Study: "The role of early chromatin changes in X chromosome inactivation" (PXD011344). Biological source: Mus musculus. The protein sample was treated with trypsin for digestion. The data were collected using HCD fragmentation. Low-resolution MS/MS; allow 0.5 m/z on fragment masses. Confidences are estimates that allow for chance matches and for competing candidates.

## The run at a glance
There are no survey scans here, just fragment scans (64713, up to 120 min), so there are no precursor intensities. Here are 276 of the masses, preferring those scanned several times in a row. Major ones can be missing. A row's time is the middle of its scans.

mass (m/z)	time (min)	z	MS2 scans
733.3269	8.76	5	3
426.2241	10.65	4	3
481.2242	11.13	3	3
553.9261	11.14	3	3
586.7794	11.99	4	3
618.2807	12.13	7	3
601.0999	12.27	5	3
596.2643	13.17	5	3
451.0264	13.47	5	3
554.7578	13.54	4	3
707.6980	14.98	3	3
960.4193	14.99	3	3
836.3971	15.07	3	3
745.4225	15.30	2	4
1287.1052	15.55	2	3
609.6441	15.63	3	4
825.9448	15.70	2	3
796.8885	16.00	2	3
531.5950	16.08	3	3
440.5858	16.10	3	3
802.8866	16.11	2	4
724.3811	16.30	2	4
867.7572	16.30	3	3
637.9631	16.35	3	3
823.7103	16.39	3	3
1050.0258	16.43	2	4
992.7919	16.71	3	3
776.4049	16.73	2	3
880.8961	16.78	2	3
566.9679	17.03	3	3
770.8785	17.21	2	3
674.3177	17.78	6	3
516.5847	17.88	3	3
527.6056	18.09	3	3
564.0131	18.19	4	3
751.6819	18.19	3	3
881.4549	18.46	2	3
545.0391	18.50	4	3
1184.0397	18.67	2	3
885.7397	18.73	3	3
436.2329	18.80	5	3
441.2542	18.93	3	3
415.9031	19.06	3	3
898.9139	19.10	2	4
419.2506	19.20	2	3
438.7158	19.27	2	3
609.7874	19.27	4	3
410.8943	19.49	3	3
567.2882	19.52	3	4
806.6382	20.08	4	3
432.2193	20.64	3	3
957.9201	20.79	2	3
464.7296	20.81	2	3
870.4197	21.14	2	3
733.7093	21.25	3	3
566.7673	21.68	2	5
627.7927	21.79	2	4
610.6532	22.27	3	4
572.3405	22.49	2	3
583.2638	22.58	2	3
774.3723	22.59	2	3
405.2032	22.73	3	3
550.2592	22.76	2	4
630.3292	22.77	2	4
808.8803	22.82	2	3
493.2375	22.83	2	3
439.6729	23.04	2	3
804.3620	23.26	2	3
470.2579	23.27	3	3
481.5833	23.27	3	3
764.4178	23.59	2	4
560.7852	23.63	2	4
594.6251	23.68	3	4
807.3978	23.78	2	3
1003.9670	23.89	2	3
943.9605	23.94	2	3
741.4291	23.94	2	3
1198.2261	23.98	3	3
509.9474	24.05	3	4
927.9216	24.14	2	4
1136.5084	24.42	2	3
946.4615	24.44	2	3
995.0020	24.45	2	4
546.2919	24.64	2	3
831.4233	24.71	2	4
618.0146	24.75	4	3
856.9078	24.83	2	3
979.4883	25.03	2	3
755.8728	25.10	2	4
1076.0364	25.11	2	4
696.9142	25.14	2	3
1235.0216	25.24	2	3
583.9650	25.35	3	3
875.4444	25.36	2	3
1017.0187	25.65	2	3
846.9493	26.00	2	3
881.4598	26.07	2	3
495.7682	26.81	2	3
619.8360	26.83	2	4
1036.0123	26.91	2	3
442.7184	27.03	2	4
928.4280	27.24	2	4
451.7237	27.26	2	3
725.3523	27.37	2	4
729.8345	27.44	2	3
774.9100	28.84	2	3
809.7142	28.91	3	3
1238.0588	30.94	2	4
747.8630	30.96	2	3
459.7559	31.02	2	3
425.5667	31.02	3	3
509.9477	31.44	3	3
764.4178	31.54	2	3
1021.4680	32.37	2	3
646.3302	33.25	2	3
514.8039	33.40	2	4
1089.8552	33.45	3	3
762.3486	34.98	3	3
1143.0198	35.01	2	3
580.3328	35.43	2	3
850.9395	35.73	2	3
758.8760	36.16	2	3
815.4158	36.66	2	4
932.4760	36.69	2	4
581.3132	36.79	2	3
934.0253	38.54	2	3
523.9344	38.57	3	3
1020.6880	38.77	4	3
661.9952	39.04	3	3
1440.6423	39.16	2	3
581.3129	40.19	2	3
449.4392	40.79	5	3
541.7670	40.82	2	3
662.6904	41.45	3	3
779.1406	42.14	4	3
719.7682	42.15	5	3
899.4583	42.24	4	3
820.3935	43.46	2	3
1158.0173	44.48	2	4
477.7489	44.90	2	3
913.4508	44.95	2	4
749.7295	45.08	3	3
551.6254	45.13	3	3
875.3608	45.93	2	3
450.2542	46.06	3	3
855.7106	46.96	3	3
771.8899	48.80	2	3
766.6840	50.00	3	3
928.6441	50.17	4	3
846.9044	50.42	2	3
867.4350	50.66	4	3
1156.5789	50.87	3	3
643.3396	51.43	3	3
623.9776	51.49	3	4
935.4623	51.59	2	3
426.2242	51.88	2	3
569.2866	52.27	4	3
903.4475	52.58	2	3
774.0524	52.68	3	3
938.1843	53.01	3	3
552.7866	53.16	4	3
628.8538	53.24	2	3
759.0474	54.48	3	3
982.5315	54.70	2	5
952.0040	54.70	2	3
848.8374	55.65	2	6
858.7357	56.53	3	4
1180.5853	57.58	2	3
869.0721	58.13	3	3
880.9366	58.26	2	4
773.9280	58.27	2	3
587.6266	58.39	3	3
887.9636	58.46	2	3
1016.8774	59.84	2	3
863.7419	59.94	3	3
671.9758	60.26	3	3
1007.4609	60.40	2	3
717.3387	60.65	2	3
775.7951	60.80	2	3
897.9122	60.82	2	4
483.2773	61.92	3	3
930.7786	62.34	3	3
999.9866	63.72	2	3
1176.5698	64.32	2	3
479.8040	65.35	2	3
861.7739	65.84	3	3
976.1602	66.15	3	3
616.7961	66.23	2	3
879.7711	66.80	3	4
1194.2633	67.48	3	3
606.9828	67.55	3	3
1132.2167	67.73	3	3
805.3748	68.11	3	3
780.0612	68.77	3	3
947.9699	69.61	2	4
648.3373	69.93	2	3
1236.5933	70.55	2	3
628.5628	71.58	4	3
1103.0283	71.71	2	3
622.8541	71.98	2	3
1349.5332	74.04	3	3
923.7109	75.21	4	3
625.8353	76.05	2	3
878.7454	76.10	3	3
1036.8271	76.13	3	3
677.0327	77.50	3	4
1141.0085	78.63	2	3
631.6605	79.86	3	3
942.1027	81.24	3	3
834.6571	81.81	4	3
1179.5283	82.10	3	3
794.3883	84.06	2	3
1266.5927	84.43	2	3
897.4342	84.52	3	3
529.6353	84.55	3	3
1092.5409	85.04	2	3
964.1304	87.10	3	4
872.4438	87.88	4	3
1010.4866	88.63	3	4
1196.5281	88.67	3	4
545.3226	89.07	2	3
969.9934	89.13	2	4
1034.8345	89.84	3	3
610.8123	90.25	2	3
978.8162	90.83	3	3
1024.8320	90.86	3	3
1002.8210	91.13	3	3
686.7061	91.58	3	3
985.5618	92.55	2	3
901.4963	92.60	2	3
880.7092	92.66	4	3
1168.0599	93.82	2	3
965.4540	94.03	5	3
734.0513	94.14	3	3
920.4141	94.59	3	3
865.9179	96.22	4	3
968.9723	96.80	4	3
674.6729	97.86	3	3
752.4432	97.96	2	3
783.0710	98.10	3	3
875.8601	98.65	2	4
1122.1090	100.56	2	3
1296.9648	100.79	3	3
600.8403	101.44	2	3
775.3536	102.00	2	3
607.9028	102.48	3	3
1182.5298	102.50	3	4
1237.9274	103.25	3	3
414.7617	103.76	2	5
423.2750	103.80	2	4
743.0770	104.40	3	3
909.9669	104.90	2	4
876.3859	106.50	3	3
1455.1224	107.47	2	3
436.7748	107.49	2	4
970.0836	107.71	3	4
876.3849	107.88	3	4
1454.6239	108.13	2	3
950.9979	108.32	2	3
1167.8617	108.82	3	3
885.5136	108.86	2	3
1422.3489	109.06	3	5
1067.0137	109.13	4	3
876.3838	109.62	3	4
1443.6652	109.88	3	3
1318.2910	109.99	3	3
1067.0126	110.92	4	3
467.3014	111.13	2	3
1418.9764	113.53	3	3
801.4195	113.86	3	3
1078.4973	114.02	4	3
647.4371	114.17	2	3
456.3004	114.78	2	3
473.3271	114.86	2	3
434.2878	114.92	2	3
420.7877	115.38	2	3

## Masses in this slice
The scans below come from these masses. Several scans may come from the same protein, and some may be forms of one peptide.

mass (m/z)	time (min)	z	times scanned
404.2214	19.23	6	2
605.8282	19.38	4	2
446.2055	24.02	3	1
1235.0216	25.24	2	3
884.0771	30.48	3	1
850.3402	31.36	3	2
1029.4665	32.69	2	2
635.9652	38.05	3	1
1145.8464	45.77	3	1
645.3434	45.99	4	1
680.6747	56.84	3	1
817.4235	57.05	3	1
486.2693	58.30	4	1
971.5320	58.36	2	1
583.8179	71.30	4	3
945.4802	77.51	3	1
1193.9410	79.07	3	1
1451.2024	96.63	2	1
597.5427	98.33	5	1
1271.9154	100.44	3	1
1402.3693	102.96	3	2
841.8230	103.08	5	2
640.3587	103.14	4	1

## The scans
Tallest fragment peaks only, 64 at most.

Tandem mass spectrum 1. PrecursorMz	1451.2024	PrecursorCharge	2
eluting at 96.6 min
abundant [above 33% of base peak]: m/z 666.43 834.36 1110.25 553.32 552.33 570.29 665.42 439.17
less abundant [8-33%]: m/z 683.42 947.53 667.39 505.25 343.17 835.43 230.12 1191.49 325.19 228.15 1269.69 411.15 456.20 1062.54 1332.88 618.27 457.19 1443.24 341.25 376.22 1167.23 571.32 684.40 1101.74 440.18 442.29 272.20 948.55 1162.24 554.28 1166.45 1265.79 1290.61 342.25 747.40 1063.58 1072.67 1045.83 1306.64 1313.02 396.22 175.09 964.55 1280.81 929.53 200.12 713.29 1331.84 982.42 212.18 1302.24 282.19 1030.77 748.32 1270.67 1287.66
Call: QTLINIPALNDSDSEVEDISEIESNR
Assignment confidence: 99%
Fragment ions:
666.43  b6-NH3
834.36  y7
1110.25  y20^2
553.32  b5-NH3
552.33  b5-H2O
570.29  b5
665.42  b6-H2O
439.17  b4-NH3
683.42  b6
947.53  y8 or b9-NH3
667.39  b6-NH3+i
505.25  y4
343.17  b3
835.43  y7+i
230.12  b2
1191.49  y10
325.19  b3-H2O
456.20  b4
1062.54  y9
618.27  y5
376.22  y3
571.32  b5+i
684.40  b6+i
272.20  y2-NH3
554.28  b5-NH3+i
1166.45  y21^2
1290.61  y11
747.40  y6
1063.58  y9+i
175.09  y1
964.55  b9

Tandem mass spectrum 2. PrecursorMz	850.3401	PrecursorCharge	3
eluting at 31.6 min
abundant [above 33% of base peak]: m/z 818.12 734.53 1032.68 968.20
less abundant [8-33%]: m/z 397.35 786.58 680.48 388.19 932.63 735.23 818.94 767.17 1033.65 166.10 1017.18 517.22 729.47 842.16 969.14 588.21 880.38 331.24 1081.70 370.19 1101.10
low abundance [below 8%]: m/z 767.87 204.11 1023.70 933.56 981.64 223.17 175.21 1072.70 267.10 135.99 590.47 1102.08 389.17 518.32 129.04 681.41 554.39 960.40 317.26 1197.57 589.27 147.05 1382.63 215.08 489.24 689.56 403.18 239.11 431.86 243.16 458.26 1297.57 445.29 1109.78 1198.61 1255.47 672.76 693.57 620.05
Call: SYHEAYEPDYGGGYS[Phospho]PSYDRR
Assignment confidence: 95%
Fragment ions:
818.12  parent-H3PO4^3
734.53  y19-H3PO4^3
1032.68  y18-H3PO4^2
968.20  y17-H3PO4^2
397.35  y6^2
680.48  y12-H3PO4^2
388.19  b3
932.63  y16-H3PO4^2
767.17  y19^3
166.10  y2^2
1017.18  y17^2
517.22  b4
729.47  y12^2
588.21  b5
880.38  b7
331.24  y2
1081.70  y18^2
370.19  b3-H2O
1101.10  b19-H2O^2 or y19-H3PO4^2
981.64  y16^2
223.17  a2
175.21  y1
135.99  immonium Y
389.17  b3+i
518.32  b4+i
960.40  y7
589.27  b5+i
1255.47  b10

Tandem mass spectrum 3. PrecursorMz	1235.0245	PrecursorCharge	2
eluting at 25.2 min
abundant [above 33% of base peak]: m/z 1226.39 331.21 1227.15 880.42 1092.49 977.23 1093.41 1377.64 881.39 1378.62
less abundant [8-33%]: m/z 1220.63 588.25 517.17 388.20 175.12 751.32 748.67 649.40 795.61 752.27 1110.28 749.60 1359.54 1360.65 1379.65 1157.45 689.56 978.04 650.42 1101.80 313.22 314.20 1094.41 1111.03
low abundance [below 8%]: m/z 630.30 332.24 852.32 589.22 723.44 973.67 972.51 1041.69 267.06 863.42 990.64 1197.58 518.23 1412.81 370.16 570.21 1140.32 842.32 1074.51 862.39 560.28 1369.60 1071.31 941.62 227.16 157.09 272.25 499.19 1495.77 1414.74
Against scan 2, this peptide measures about 79.96 Da lighter. The peaks in common include scan 2's b3, b4, b5, y1 and y2. Moved by the same mass, divided by the ion's charge: that scan's y7 to 880.42, y12^2 to 689.56, y16^2 to 941.62, y18^2 to 1041.69.
Call: SYHEAYEPDYGGGYSPSYDRR
Assignment confidence: 99%
Fragment ions:
1226.39  parent-H2O^2
331.21  y2
880.42  y7
1092.49  b9
977.23  y17^2 or b8
1093.41  b9+i
1377.64  y12
881.39  y7+i
1378.62  y12+i
588.25  b5
517.17  b4
388.20  b3
175.12  y1
751.32  b6
795.61  y14^2 or b14^2
752.27  b6+i
1110.28  y19^2
1359.54  y12-H2O
1157.45  y10
689.56  y12^2
313.22  y2-H2O
852.32  a7
589.22  b5+i
723.44  a6
1041.69  y18^2
863.42  y7-NH3
1197.58  y11-NH3
518.23  b4+i
370.16  b3-H2O
570.21  b5-H2O
1074.51  b9-H2O
560.28  a5
1369.60  b12
941.62  y16^2
157.09  y1-H2O
499.19  b4-H2O

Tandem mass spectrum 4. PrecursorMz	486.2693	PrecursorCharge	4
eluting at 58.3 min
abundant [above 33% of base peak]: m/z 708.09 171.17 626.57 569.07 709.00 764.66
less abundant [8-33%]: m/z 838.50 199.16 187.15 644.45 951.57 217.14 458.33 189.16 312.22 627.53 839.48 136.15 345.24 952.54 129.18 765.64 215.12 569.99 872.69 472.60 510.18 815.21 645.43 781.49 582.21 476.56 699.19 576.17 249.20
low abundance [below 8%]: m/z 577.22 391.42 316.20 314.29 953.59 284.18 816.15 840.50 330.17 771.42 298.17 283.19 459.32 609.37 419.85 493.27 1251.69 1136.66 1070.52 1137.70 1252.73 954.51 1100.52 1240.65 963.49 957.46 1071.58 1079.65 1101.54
Call: VVDTLYDGKLGHWLAVR
Assignment confidence: 99%
Fragment ions:
708.09  y12^2
171.17  a2
626.57  y11^2
569.07  y10^2
764.66  y13^2
838.50  y7
199.16  b2
644.45  y5
951.57  y8
458.33  y4
839.48  y7+i
136.15  immonium Y
345.24  y3
952.54  y8+i
872.69  y15^2
472.60  y12^3
510.18  y13^3 or b5-H2O
815.21  y14^2
645.43  y5+i
781.49  y6
582.21  y15^3
476.56  y8^2
391.42  y6^2
314.29  b3
459.32  y4+i
419.85  y7^2
1251.69  y11
1136.66  y10
1137.70  y10+i
1252.73  y11+i
1079.65  y9

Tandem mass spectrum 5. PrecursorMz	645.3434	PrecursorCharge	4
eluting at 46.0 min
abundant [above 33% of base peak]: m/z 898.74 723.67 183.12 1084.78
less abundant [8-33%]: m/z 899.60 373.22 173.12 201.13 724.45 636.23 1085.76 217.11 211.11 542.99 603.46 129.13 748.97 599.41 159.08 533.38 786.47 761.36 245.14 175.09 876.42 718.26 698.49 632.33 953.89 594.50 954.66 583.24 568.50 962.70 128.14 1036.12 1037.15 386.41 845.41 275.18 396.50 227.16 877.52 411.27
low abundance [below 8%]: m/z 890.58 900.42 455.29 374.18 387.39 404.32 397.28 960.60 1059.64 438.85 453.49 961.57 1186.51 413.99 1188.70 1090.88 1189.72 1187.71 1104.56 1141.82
Call: VTPLPFQPQASSHETLNVVEEKK
Assignment confidence: 99%
Fragment ions:
898.74  y16^2
723.67  y19^3
183.12  b2-H2O
1084.78  y19^2
173.12  a2
201.13  b2
129.13  y1-H2O
599.41  y16^3
533.38  y4
761.36  y20^3
632.33  y5
962.70  y17^2
1036.12  y18^2
845.41  y7
275.18  y2
411.27  b4
404.32  y3
1059.64  y9
1188.70  y10

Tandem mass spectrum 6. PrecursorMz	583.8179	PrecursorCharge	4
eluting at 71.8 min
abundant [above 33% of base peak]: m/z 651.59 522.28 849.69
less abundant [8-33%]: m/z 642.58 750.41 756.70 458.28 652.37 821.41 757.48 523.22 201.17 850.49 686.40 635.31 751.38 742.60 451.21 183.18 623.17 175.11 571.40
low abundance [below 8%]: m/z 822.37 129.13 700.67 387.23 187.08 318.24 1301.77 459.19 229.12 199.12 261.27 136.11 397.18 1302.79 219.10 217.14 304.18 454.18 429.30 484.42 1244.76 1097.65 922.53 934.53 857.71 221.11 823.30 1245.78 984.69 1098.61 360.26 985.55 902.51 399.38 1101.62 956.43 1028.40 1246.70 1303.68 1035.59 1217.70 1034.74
Call: EAGFKRPVVLFGPIADIAM[Oxidation]ER
Assignment confidence: 99%
Fragment ions:
651.59  b12^2
522.28  y4
849.69  b16^2
642.58  b12-H2O^2
750.41  y6
756.70  b14^2
821.41  y7
523.22  y4+i
201.17  b2
635.31  y5
751.38  y6+i
451.21  y3
183.18  b2-H2O
623.17  b11^2
175.11  y1
387.23  b4-H2O
318.24  y5^2
1301.77  b12
1302.79  b12+i
304.18  y2
1244.76  b11
1097.65  b10
934.53  y8
1245.78  b11+i
984.69  b9
1098.61  b10+i

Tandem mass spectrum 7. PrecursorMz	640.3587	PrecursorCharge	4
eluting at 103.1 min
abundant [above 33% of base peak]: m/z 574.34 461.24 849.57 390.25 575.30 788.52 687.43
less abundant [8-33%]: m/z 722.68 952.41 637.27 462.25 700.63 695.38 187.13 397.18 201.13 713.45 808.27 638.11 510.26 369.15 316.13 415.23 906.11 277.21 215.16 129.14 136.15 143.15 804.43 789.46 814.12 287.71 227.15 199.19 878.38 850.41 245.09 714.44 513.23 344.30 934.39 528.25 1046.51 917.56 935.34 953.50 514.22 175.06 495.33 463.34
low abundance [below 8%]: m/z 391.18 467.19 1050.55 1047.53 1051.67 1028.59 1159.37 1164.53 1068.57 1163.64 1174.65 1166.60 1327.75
Call: EDAVLYLLEIPKGETVTILAQSR
Assignment confidence: 99%
Fragment ions:
574.34  y5
461.24  y4
390.25  y3
575.30  y5+i
788.52  y7
687.43  y6
462.25  y4+i
700.63  y13^2
397.18  b4-H2O
510.26  b5-H2O
316.13  b3
415.23  b4
136.15  immonium Y
804.43  b7
789.46  y7+i
287.71  y5^2
227.15  b2-H2O
878.38  y16^2
245.09  b2
344.30  y6^2
934.39  y17^2
528.25  b5
1046.51  b9
917.56  b8
175.06  y1
391.18  y3+i
467.19  y13^3
1047.53  b9+i
1028.59  b9-H2O
1174.65  y11

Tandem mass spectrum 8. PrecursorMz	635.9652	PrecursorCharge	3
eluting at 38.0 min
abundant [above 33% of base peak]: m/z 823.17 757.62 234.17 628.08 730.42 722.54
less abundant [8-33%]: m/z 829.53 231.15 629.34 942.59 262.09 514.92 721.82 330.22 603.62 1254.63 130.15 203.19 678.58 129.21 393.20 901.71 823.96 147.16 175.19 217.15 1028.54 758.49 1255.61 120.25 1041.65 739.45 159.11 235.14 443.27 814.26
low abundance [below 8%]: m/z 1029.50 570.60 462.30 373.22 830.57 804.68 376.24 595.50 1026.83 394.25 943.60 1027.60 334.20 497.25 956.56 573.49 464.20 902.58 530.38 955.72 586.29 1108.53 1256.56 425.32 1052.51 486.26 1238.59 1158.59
Call: NFMASTPEPRPSEWEK
Assignment confidence: 99%
Fragment ions:
823.17  y14^2
757.62  y13^2
234.17  a2
628.08  y10^2
262.09  b2
514.92  y8^2
721.82  y12^2
1254.63  y10
130.15  y1-NH3
678.58  y11^2
129.21  y1-H2O
393.20  b3
147.16  y1
1028.54  y8
1255.61  y10+i
120.25  immonium F
159.11  immonium W
1029.50  y8+i
462.30  y3
376.24  b3-NH3
394.25  b3+i
464.20  b4

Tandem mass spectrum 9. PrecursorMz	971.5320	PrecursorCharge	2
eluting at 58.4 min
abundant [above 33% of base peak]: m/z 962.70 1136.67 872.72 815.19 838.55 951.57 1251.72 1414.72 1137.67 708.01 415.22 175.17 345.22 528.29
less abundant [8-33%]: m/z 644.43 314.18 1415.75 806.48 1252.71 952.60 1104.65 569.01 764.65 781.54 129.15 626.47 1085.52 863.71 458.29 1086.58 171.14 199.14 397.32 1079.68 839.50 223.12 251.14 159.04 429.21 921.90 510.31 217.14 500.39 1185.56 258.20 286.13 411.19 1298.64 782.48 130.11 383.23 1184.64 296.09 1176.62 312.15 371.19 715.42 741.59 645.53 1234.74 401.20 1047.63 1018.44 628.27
The same neutral mass as scan 4, in a different charge state and at about the same time. Shared peaks include that scan's y9, y10, y10^2, y11, y12^2, y13^2, y14^2 and y15^2.
Call: VVDTLYDGKLGHWLAVR
Assignment confidence: 99%
Fragment ions:
962.70  parent-H2O^2
1136.67  y10
872.72  y15^2
815.19  y14^2
838.55  y7
951.57  y8
1251.72  y11
1414.72  y12
1137.67  y10+i
708.01  y12^2
415.22  b4
175.17  y1
345.22  y3
528.29  b5
644.43  y5
314.18  b3
1415.75  y12+i
806.48  b7
1252.71  y11+i
952.60  y8+i
1104.65  b10
569.01  y10^2
764.65  y13^2
781.54  y6
626.47  y11^2 or y5-H2O
458.29  y4
171.14  a2
199.14  b2
397.32  b4-H2O
1079.68  y9
839.50  y7+i
159.04  immonium W
510.31  b5-H2O
500.39  a5
286.13  a3
1298.64  b12
782.48  y6+i
296.09  b3-H2O
645.53  y5+i

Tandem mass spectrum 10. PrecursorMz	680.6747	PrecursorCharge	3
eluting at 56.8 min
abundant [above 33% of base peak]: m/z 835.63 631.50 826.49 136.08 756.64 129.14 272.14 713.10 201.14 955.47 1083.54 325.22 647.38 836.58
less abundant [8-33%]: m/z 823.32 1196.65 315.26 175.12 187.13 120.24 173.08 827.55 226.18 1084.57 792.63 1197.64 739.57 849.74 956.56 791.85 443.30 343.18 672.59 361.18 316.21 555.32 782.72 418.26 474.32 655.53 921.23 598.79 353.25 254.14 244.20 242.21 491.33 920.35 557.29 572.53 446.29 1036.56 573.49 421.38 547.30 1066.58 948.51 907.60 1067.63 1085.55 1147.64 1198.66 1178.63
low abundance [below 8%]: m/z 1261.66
Call: EAAVSASDILQESAIHCPAK
Assignment confidence: 98%
Fragment ions:
835.63  y16^2
826.49  y8
756.64  y14^2
129.14  y1-H2O
272.14  b3
713.10  y13^2
201.14  b2
955.47  y9
1083.54  y10
1196.65  y11
315.26  y3
173.08  a2
827.55  y8+i
1084.57  y10+i
1197.64  y11+i
739.57  y7
956.56  y9+i
791.85  y15^2
555.32  y5
418.26  y4
655.53  y12^2
598.79  y11^2 or b12-H2O^2
353.25  b4-H2O
254.14  b3-H2O
244.20  a3
1066.58  y10-NH3
1178.63  y11-H2O

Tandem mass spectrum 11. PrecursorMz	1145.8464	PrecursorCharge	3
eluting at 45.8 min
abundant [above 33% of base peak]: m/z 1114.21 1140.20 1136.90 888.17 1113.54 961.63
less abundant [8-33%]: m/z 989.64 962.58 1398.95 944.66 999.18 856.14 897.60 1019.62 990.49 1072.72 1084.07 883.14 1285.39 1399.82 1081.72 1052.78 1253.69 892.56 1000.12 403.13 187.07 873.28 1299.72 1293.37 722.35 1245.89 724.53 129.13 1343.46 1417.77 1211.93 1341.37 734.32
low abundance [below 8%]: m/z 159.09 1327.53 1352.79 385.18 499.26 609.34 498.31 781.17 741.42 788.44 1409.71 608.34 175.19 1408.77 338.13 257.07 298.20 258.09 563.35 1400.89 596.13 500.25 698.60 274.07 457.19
Call: none found

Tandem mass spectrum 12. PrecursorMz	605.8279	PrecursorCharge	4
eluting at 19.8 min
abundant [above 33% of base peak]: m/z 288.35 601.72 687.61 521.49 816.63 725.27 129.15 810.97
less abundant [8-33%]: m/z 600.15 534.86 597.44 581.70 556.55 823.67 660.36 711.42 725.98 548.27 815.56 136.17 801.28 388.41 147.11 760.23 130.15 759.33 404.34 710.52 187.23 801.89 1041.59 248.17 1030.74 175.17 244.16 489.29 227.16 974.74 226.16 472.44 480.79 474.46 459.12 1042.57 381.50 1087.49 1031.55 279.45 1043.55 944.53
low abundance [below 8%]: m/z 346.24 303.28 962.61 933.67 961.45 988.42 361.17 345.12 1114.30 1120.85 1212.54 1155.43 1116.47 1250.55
Call: SRHEHKGQHDPDRPIGVLLTK
Assignment confidence: 99%
Fragment ions:
601.72  parent-H2O^4
687.61  b18^3
725.27  b19^3
129.15  y1-H2O
556.55  y10^2
823.67  y15^2
388.41  b6^2
147.11  y1
248.17  y2
1030.74  b18^2
244.16  b2
227.16  b2-NH3
226.16  b2-H2O
480.79  b8^2
474.46  y4
1087.49  b19^2
361.17  y3
1212.54  b10

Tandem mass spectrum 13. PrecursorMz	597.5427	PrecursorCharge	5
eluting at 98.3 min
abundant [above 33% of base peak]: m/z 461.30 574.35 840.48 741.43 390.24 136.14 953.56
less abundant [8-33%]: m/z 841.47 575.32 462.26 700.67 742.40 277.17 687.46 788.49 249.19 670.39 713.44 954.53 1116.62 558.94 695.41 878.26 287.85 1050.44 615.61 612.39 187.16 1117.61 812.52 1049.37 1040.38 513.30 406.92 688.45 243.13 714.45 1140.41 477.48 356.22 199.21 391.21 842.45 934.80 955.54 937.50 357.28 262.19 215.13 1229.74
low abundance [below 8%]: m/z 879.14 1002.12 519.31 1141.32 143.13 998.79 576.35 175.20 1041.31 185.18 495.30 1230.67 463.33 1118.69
Relative to scan 7, the neutral mass is about 425.27 Da heavier. Shared peaks include that scan's y4, y5, y5^2, y6, y7, y13^2, y16^2 and y17^2. Shifted by that mass: scan 7's b2 to 670.39 (b6 here), b3 to 741.43 (b7 here), b4 to 840.48 (b8 here), b5 to 953.56 (b9 here), b7 to 1229.74 (b11 here).
Call: GLVREDAVLYLLEIPKGETVTILAQSR
Assignment confidence: 99%
Fragment ions:
461.30  y4
574.35  y5
840.48  b8
741.43  b7
390.24  y3
136.14  immonium Y
953.56  b9
575.32  y5+i
462.26  y4+i
700.67  y13^2
742.40  b7+i
687.46  y6
788.49  y7
670.39  b6
713.44  a7
954.53  b9+i
1116.62  b10
558.94  b10^2
878.26  y16^2
287.85  y5^2
615.61  b11^2
1117.61  y10
812.52  a8 or y15-H2O^2
1049.37  b19^2
688.45  y6+i
477.48  b9^2
391.21  y3+i
934.80  y17^2
937.50  b26^3
262.19  y2
1229.74  b11
143.13  a2
998.79  b18^2
175.20  y1
1230.67  b11+i
1118.69  y10+i

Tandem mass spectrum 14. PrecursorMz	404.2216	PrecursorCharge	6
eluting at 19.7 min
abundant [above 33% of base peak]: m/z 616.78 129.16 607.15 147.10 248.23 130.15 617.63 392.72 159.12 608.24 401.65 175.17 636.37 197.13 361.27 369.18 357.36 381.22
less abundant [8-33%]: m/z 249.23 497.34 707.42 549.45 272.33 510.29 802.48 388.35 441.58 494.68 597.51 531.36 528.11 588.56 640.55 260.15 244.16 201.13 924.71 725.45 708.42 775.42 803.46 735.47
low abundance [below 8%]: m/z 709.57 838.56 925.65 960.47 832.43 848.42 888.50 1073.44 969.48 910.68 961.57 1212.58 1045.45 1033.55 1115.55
Same neutral mass as scan 12, in a different charge state and at about the same time. Recurring here: scan 12's b2, b6^2, b10, y1, y2 and y3.
Call: SRHEHKGQHDPDRPIGVLLTK
Assignment confidence: 99%
Fragment ions:
616.78  b16^3
129.16  y1-H2O
607.15  b10^2
147.10  y1
248.23  y2
361.27  y3
381.22  b3
549.45  b9^2 or y15^3
510.29  b4
388.35  b6^2
244.16  b2
924.71  b16^2
725.45  y7-H2O or b19^3
775.42  b6
960.47  b8
832.43  b7
961.57  b8+i
1212.58  b10

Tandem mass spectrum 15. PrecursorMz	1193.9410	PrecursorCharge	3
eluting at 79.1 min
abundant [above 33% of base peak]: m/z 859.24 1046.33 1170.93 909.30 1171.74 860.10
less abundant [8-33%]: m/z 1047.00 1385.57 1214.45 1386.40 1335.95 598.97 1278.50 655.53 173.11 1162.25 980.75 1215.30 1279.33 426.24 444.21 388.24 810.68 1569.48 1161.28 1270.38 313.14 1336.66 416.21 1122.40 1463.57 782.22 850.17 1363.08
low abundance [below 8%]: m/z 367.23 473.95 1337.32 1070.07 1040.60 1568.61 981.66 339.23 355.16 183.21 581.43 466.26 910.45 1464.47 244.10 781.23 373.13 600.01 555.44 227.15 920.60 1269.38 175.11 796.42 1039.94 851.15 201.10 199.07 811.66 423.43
Call: SLDGAPIGVVDQSPPGEGSVPGPGVISYTTIQDGRR at M+1
Assignment confidence: 55%
Alternatives: SLDGAPIGVVDQSPPGEGSVPGPGVISYTTIQ[Deamidated]DGRR (prob. 10%); SLDGAPIGVVDQ[Deamidated]SPPGEGSVPGPGVISYTTIQDGRR (prob. 5%)
Fragment ions under the best match:
859.24  y16^2
1046.33  y31^3
1170.93  y23^2
909.30  b10
1385.57  y27^2
1214.45  y24^2
1335.95  y26^2
598.97  y10^2
1278.50  y25^2
655.53  y11^2
173.11  a2
980.75  y19^2 or b21^2
426.24  b5-H2O
444.21  b5
388.24  y3
313.14  y2-H2O
1336.66  b14
416.21  a5
1122.40  y22^2
1463.57  y29^2
782.22  y14^2
473.95  y8^2
1568.61  y31^2
355.16  b4-H2O
183.21  b2-H2O
910.45  b10+i
373.13  b4
555.44  y9^2
1269.38  y25-H2O^2
175.11  y1
201.10  b2
423.43  y7^2

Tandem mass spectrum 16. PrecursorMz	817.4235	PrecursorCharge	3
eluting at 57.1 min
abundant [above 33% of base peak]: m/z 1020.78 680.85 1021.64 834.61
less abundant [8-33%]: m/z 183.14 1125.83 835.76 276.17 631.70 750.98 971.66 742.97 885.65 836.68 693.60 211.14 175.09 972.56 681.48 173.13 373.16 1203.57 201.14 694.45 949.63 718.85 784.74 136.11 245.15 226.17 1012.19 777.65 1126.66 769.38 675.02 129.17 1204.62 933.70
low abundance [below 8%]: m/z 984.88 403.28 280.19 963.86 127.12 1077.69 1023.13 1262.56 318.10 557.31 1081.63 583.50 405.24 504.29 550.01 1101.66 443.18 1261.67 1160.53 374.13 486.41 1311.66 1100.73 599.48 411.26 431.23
Against scan 5, this peptide measures about 128.10 Da lighter. Recurring here: that scan's b2 and b4. Shifted by that mass, divided by the ion's charge: that scan's y3 to 276.17 (y2 here), y4 to 405.24 (y3 here), y5 to 504.29 (y4 here), y16^2 to 834.61 (y15^2 here), y19^2 to 1020.78 (y18^2 here).
Call: VTPLPFQPQASSHETLNVVEEK
Assignment confidence: 90%
Fragment ions:
1020.78  y18^2
680.85  y18^3
834.61  y15^2
183.14  b2-H2O
1125.83  y20^2
276.17  y2
750.98  y20^3
173.13  a2
201.14  b2
784.74  y21^3
129.17  y1-H2O
280.19  b3-H2O
405.24  y3
504.29  y4
411.26  b4

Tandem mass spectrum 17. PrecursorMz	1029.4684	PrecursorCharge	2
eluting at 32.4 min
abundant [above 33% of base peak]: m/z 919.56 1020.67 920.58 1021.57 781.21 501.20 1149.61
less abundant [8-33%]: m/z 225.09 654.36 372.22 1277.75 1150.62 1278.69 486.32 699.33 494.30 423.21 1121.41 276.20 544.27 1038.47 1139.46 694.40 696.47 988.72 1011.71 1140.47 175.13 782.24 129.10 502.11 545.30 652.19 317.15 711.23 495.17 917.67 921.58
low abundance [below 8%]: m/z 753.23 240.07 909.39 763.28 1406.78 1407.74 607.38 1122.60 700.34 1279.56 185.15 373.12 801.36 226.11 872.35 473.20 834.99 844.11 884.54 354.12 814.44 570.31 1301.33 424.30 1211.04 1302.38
Call: SHFEC[Trioxidation]EKETPQSLAFTR
Assignment confidence: 90%
Fragment ions:
919.56  y8
920.58  y8+i
781.21  b6
501.20  b4
1149.61  y10
225.09  b2
372.22  b3
1277.75  y11
1150.62  y10+i
1278.69  y11+i
494.30  y4
423.21  y3
1121.41  b9-H2O
276.20  y2
1038.47  b8
1139.46  b9
694.40  y6
1140.47  b9+i
175.13  y1
782.24  b6+i
502.11  b4+i
652.19  b5
495.17  y4+i
917.67  y15^2
753.23  a6
909.39  b7
763.28  b6-H2O
1406.78  y12
1407.74  y12+i
607.38  y5
1122.60  b9-H2O+i
373.12  b3+i
473.20  a4
834.99  y14-H2O^2
844.11  y14^2
354.12  b3-H2O
570.31  b9^2
424.30  y3+i

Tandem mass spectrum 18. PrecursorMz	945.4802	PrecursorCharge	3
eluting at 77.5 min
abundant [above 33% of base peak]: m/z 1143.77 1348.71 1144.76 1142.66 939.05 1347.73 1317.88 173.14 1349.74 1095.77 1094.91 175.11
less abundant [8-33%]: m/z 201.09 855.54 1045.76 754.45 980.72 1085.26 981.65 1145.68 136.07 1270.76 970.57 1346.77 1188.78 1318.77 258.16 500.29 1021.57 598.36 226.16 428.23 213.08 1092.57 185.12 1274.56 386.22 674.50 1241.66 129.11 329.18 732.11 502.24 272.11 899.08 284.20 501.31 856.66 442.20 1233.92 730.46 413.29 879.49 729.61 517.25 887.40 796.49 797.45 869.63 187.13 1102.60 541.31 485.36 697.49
Call: SISGDSVVSERDFTLVGDDTGVLVNPR
Assignment confidence: 99%
Fragment ions:
1142.66  y11
1317.88  y25^2
173.14  a2
1094.91  y20^2
175.11  y1
201.09  b2
855.54  y8
1045.76  y19^2
754.45  y7
970.57  y9
598.36  y5
428.23  y8^2
1274.56  y24^2
386.22  y3
1241.66  y12
272.11  y2
856.66  y8+i
442.20  b5-H2O
730.46  y20^3
485.36  y4
697.49  y6

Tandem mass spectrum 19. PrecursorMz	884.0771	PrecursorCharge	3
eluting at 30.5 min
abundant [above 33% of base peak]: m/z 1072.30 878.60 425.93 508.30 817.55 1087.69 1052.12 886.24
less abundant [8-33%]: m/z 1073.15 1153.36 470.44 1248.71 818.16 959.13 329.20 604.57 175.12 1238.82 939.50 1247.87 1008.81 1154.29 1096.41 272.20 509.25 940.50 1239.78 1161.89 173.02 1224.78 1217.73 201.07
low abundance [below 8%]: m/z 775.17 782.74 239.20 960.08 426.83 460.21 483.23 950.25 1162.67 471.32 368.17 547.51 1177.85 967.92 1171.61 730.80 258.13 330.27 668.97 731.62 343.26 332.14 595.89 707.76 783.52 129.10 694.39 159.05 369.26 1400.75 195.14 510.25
Call: AEQMASVQNAQRENAGDRADFWR
Assignment confidence: 99%
Fragment ions:
1072.30  b20^2
425.93  y6^2
508.30  y3
817.55  y21^3
329.20  b3
604.57  y10^2
175.12  y1
1238.82  b22^2
1096.41  y19^2
509.25  y3+i
1161.89  y20^2
173.02  a2
201.07  b2
460.21  b4
483.23  y7^2
547.51  y9^2
668.97  y11^2
343.26  y2-H2O
694.39  y5
159.05  immonium W

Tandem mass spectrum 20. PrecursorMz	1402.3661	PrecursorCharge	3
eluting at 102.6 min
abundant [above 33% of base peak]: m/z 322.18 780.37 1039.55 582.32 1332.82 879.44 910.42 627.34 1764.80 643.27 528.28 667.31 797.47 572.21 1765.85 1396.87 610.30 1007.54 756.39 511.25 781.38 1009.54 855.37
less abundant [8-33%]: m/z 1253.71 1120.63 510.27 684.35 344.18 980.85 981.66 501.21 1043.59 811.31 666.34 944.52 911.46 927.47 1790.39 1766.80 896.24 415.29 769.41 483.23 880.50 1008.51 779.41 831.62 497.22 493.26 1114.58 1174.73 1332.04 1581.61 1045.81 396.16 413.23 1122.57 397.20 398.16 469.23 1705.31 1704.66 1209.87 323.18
Call: LAGGNDVGIFVAGIQEGTSAEQEGLQEGDQILKVNTQDFR at M+1
Assignment confidence: 50%
Alternatives: LAGGNDVGIFVAGIQEGTSAEQEGLQ[Deamidated]EGDQILKVNTQDFR (prob. 20%); LAGGNDVGIFVAGIQEGTSAEQEGLQEGDQ[Deamidated]ILKVNTQDFR (prob. 10%); LAGGNDVGIFVAGIQEGTSAEQ[Deamidated]EGLQEGDQILKVNTQDFR (prob. 5%)
Fragment ions under the best match:
322.18  y2
780.37  y6
879.44  y7
627.34  b7
528.28  b6
667.31  b8-NH3
797.47  b9
1396.87  y25^2
610.30  b7-NH3
1007.54  y8
511.25  b6-NH3
781.38  y6+i
1120.63  y9
510.27  b6-H2O
684.35  b8
1043.59  b11
666.34  y5
944.52  b10
927.47  b10-NH3
896.24  y15^2
769.41  a9
880.50  y7+i
1008.51  y8+i
779.41  b9-H2O
1114.58  b12
1332.04  y24^2
1581.61  y29^2
1045.81  y18^2
396.16  b5-NH3
413.23  b5
1122.57  b23^2
1704.66  y31^2 or b34-NH3^2
1209.87  y21^2

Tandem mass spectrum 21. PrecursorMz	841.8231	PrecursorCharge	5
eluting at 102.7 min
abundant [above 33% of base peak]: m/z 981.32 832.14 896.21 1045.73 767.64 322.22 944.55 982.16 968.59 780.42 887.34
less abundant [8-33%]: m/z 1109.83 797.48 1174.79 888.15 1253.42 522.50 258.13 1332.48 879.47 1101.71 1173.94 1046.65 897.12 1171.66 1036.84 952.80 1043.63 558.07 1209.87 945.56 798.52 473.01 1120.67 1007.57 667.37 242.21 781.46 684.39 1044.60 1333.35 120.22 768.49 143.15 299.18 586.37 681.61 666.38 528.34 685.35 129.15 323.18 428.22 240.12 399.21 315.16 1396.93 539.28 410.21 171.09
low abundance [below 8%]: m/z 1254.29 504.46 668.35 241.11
Call: LAGGNDVGIFVAGIQEGTSAEQEGLQEGDQILKVNTQDFR at M+1
Assignment confidence: 85%
Fragment ions:
981.32  y17^2
832.14  y14^2
896.21  y15^2
1045.73  y18^2
767.64  y13^2
322.22  y2
944.55  b10
780.42  y6
1109.83  y19^2
797.48  b9
1253.42  y22^2
522.50  b11^2
1332.48  y24^2
879.47  y7
1171.66  b13
952.80  y16^2
1043.63  b11
1209.87  y21^2
945.56  b10+i
798.52  b9+i
1120.67  y9
1007.57  y8
667.37  b8-NH3
242.21  b3
781.46  y6+i
684.39  b8
1044.60  b11+i
120.22  immonium F
299.18  b4
586.37  b13^2
681.61  y11^2
666.38  y5
528.34  b6
1396.93  y25^2
504.46  y8^2
668.35  b8-NH3+i

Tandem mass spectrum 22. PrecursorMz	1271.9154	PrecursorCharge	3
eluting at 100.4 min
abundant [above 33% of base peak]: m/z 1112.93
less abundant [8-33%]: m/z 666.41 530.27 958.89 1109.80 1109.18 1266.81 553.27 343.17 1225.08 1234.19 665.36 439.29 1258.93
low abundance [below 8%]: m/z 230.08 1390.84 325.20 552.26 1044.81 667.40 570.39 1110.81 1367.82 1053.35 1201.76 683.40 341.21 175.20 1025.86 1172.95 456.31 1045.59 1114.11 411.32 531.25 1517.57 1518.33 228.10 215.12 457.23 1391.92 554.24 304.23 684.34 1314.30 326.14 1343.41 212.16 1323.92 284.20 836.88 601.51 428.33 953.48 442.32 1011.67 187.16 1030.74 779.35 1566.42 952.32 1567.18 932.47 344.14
Call: QTLINIPALNDSDSEVEDISEIESNRSFS[Phospho]PEER
Assignment confidence: 35%
Alternatives: QTLINIPALNDSDSEVEDISEIES[Phospho]NRSFSPEER (prob. 15%); QTLINIPALNDS[Phospho]DSEVEDISEIESNRSFSPEER (prob. 10%); QTLINIPALNDSDSEVEDISEIESNRS[Phospho]FSPEER (prob. 10%)
Localization is not certain.
Fragment ions under the best match:
666.41  b6-NH3
530.27  y4
553.27  b5-NH3
343.17  b3
665.36  b6-H2O
439.29  b4-NH3
1258.93  y21-H2O^2 or y21-NH3^2
230.08  b2
325.20  b3-H2O
667.40  b6-NH3+i
570.39  b5
683.40  b6
175.20  y1
456.31  b4
531.25  y4+i
554.24  b5-NH3+i
304.23  y2
212.16  b2-H2O
428.33  a4
1566.42  y27^2

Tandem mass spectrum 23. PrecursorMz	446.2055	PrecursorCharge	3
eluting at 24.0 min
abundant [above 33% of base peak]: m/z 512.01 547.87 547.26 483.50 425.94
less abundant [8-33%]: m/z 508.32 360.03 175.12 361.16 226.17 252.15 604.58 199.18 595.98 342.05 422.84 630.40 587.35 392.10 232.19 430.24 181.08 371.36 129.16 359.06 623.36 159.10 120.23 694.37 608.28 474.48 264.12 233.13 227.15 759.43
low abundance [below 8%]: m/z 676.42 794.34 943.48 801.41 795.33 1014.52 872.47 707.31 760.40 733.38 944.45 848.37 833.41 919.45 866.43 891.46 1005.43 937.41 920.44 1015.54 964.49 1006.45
Compared with scan 19, the neutral mass is about 1313.61 Da lighter. Recurring here: that scan's y1, y3, y5, y6^2, y7^2, y9^2 and y10^2.
Call: ENAGDRADFWR
Assignment confidence: 99%
Fragment ions:
512.01  y8^2
547.26  y9^2
483.50  y7^2
425.94  y6^2
508.32  y3
175.12  y1
226.17  b2-H2O
604.58  y10^2
181.08  y2^2
623.36  y4
159.10  immonium W
120.23  immonium F
694.37  y5
676.42  y5-H2O
833.41  y6-NH3

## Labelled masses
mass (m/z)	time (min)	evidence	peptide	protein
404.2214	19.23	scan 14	SRHEHKGQHDPDRPIGVLLTK	Tjp2
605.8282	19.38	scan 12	SRHEHKGQHDPDRPIGVLLTK	Tjp2
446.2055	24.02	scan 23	ENAGDRADFWR	Tjp2
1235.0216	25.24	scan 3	SYHEAYEPDYGGGYSPSYDRR	Tjp2
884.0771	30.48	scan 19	AEQMASVQNAQRENAGDRADFWR	Tjp2
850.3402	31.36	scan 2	SYHEAYEPDYGGGYS[Phospho]PSYDRR	Tjp2
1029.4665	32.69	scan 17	SHFEC[Trioxidation]EKETPQSLAFTR	Tjp2
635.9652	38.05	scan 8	NFMASTPEPRPSEWEK	Epb41l2
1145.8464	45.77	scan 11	unlabelled	-
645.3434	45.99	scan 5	VTPLPFQPQASSHETLNVVEEKK	Epb41l2
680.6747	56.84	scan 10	EAAVSASDILQESAIHCPAK	Custos
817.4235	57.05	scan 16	VTPLPFQPQASSHETLNVVEEK	Epb41l2
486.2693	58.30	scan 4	VVDTLYDGKLGHWLAVR	Tjp2
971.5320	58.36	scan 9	VVDTLYDGKLGHWLAVR	Tjp2
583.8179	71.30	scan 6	EAGFKRPVVLFGPIADIAM[Oxidation]ER	Tjp2
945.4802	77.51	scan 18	SISGDSVVSERDFTLVGDDTGVLVNPR	Qser1
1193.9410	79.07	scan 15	SLDGAPIGVVDQSPPGEGSVPGPGVISYTTIQDGRR at M+1 (uncertain)	Epb41l2, if the peptide is right
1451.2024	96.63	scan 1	QTLINIPALNDSDSEVEDISEIESNR	Tjp2
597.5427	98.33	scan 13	GLVREDAVLYLLEIPKGETVTILAQSR	Tjp2
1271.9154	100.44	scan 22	QTLINIPALNDSDSEVEDISEIESNRSFS[Phospho]PEER (only a guess)	Tjp2, if the peptide is right
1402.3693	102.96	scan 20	LAGGNDVGIFVAGIQEGTSAEQEGLQEGDQILKVNTQDFR at M+1 (modification uncertain)	Tjp2
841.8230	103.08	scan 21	LAGGNDVGIFVAGIQEGTSAEQEGLQEGDQILKVNTQDFR at M+1	Tjp2
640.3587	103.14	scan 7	EDAVLYLLEIPKGETVTILAQSR	Tjp2

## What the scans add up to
- Scans 1, 2, 3, 4, 6, 7, 9, 12, 13, 14, 17, 19, 20, 21 and 23: 11 peptides of Tight junction protein 2 (Tjp2, Q9Z0U1). These scans cover residues 225-245, 272-292, 367-392, 505-571, 591-607, 613-629, 645-667 and 708-728 of its 1167 residues. Scan 22 may belong here too.
- Scans 5, 8 and 16: 3 peptides of Band 4.1-like protein 2 (Epb41l2, O70318). These scans cover residues 637-652 and 655-677 of its 988 residues. Scan 15 may belong here too.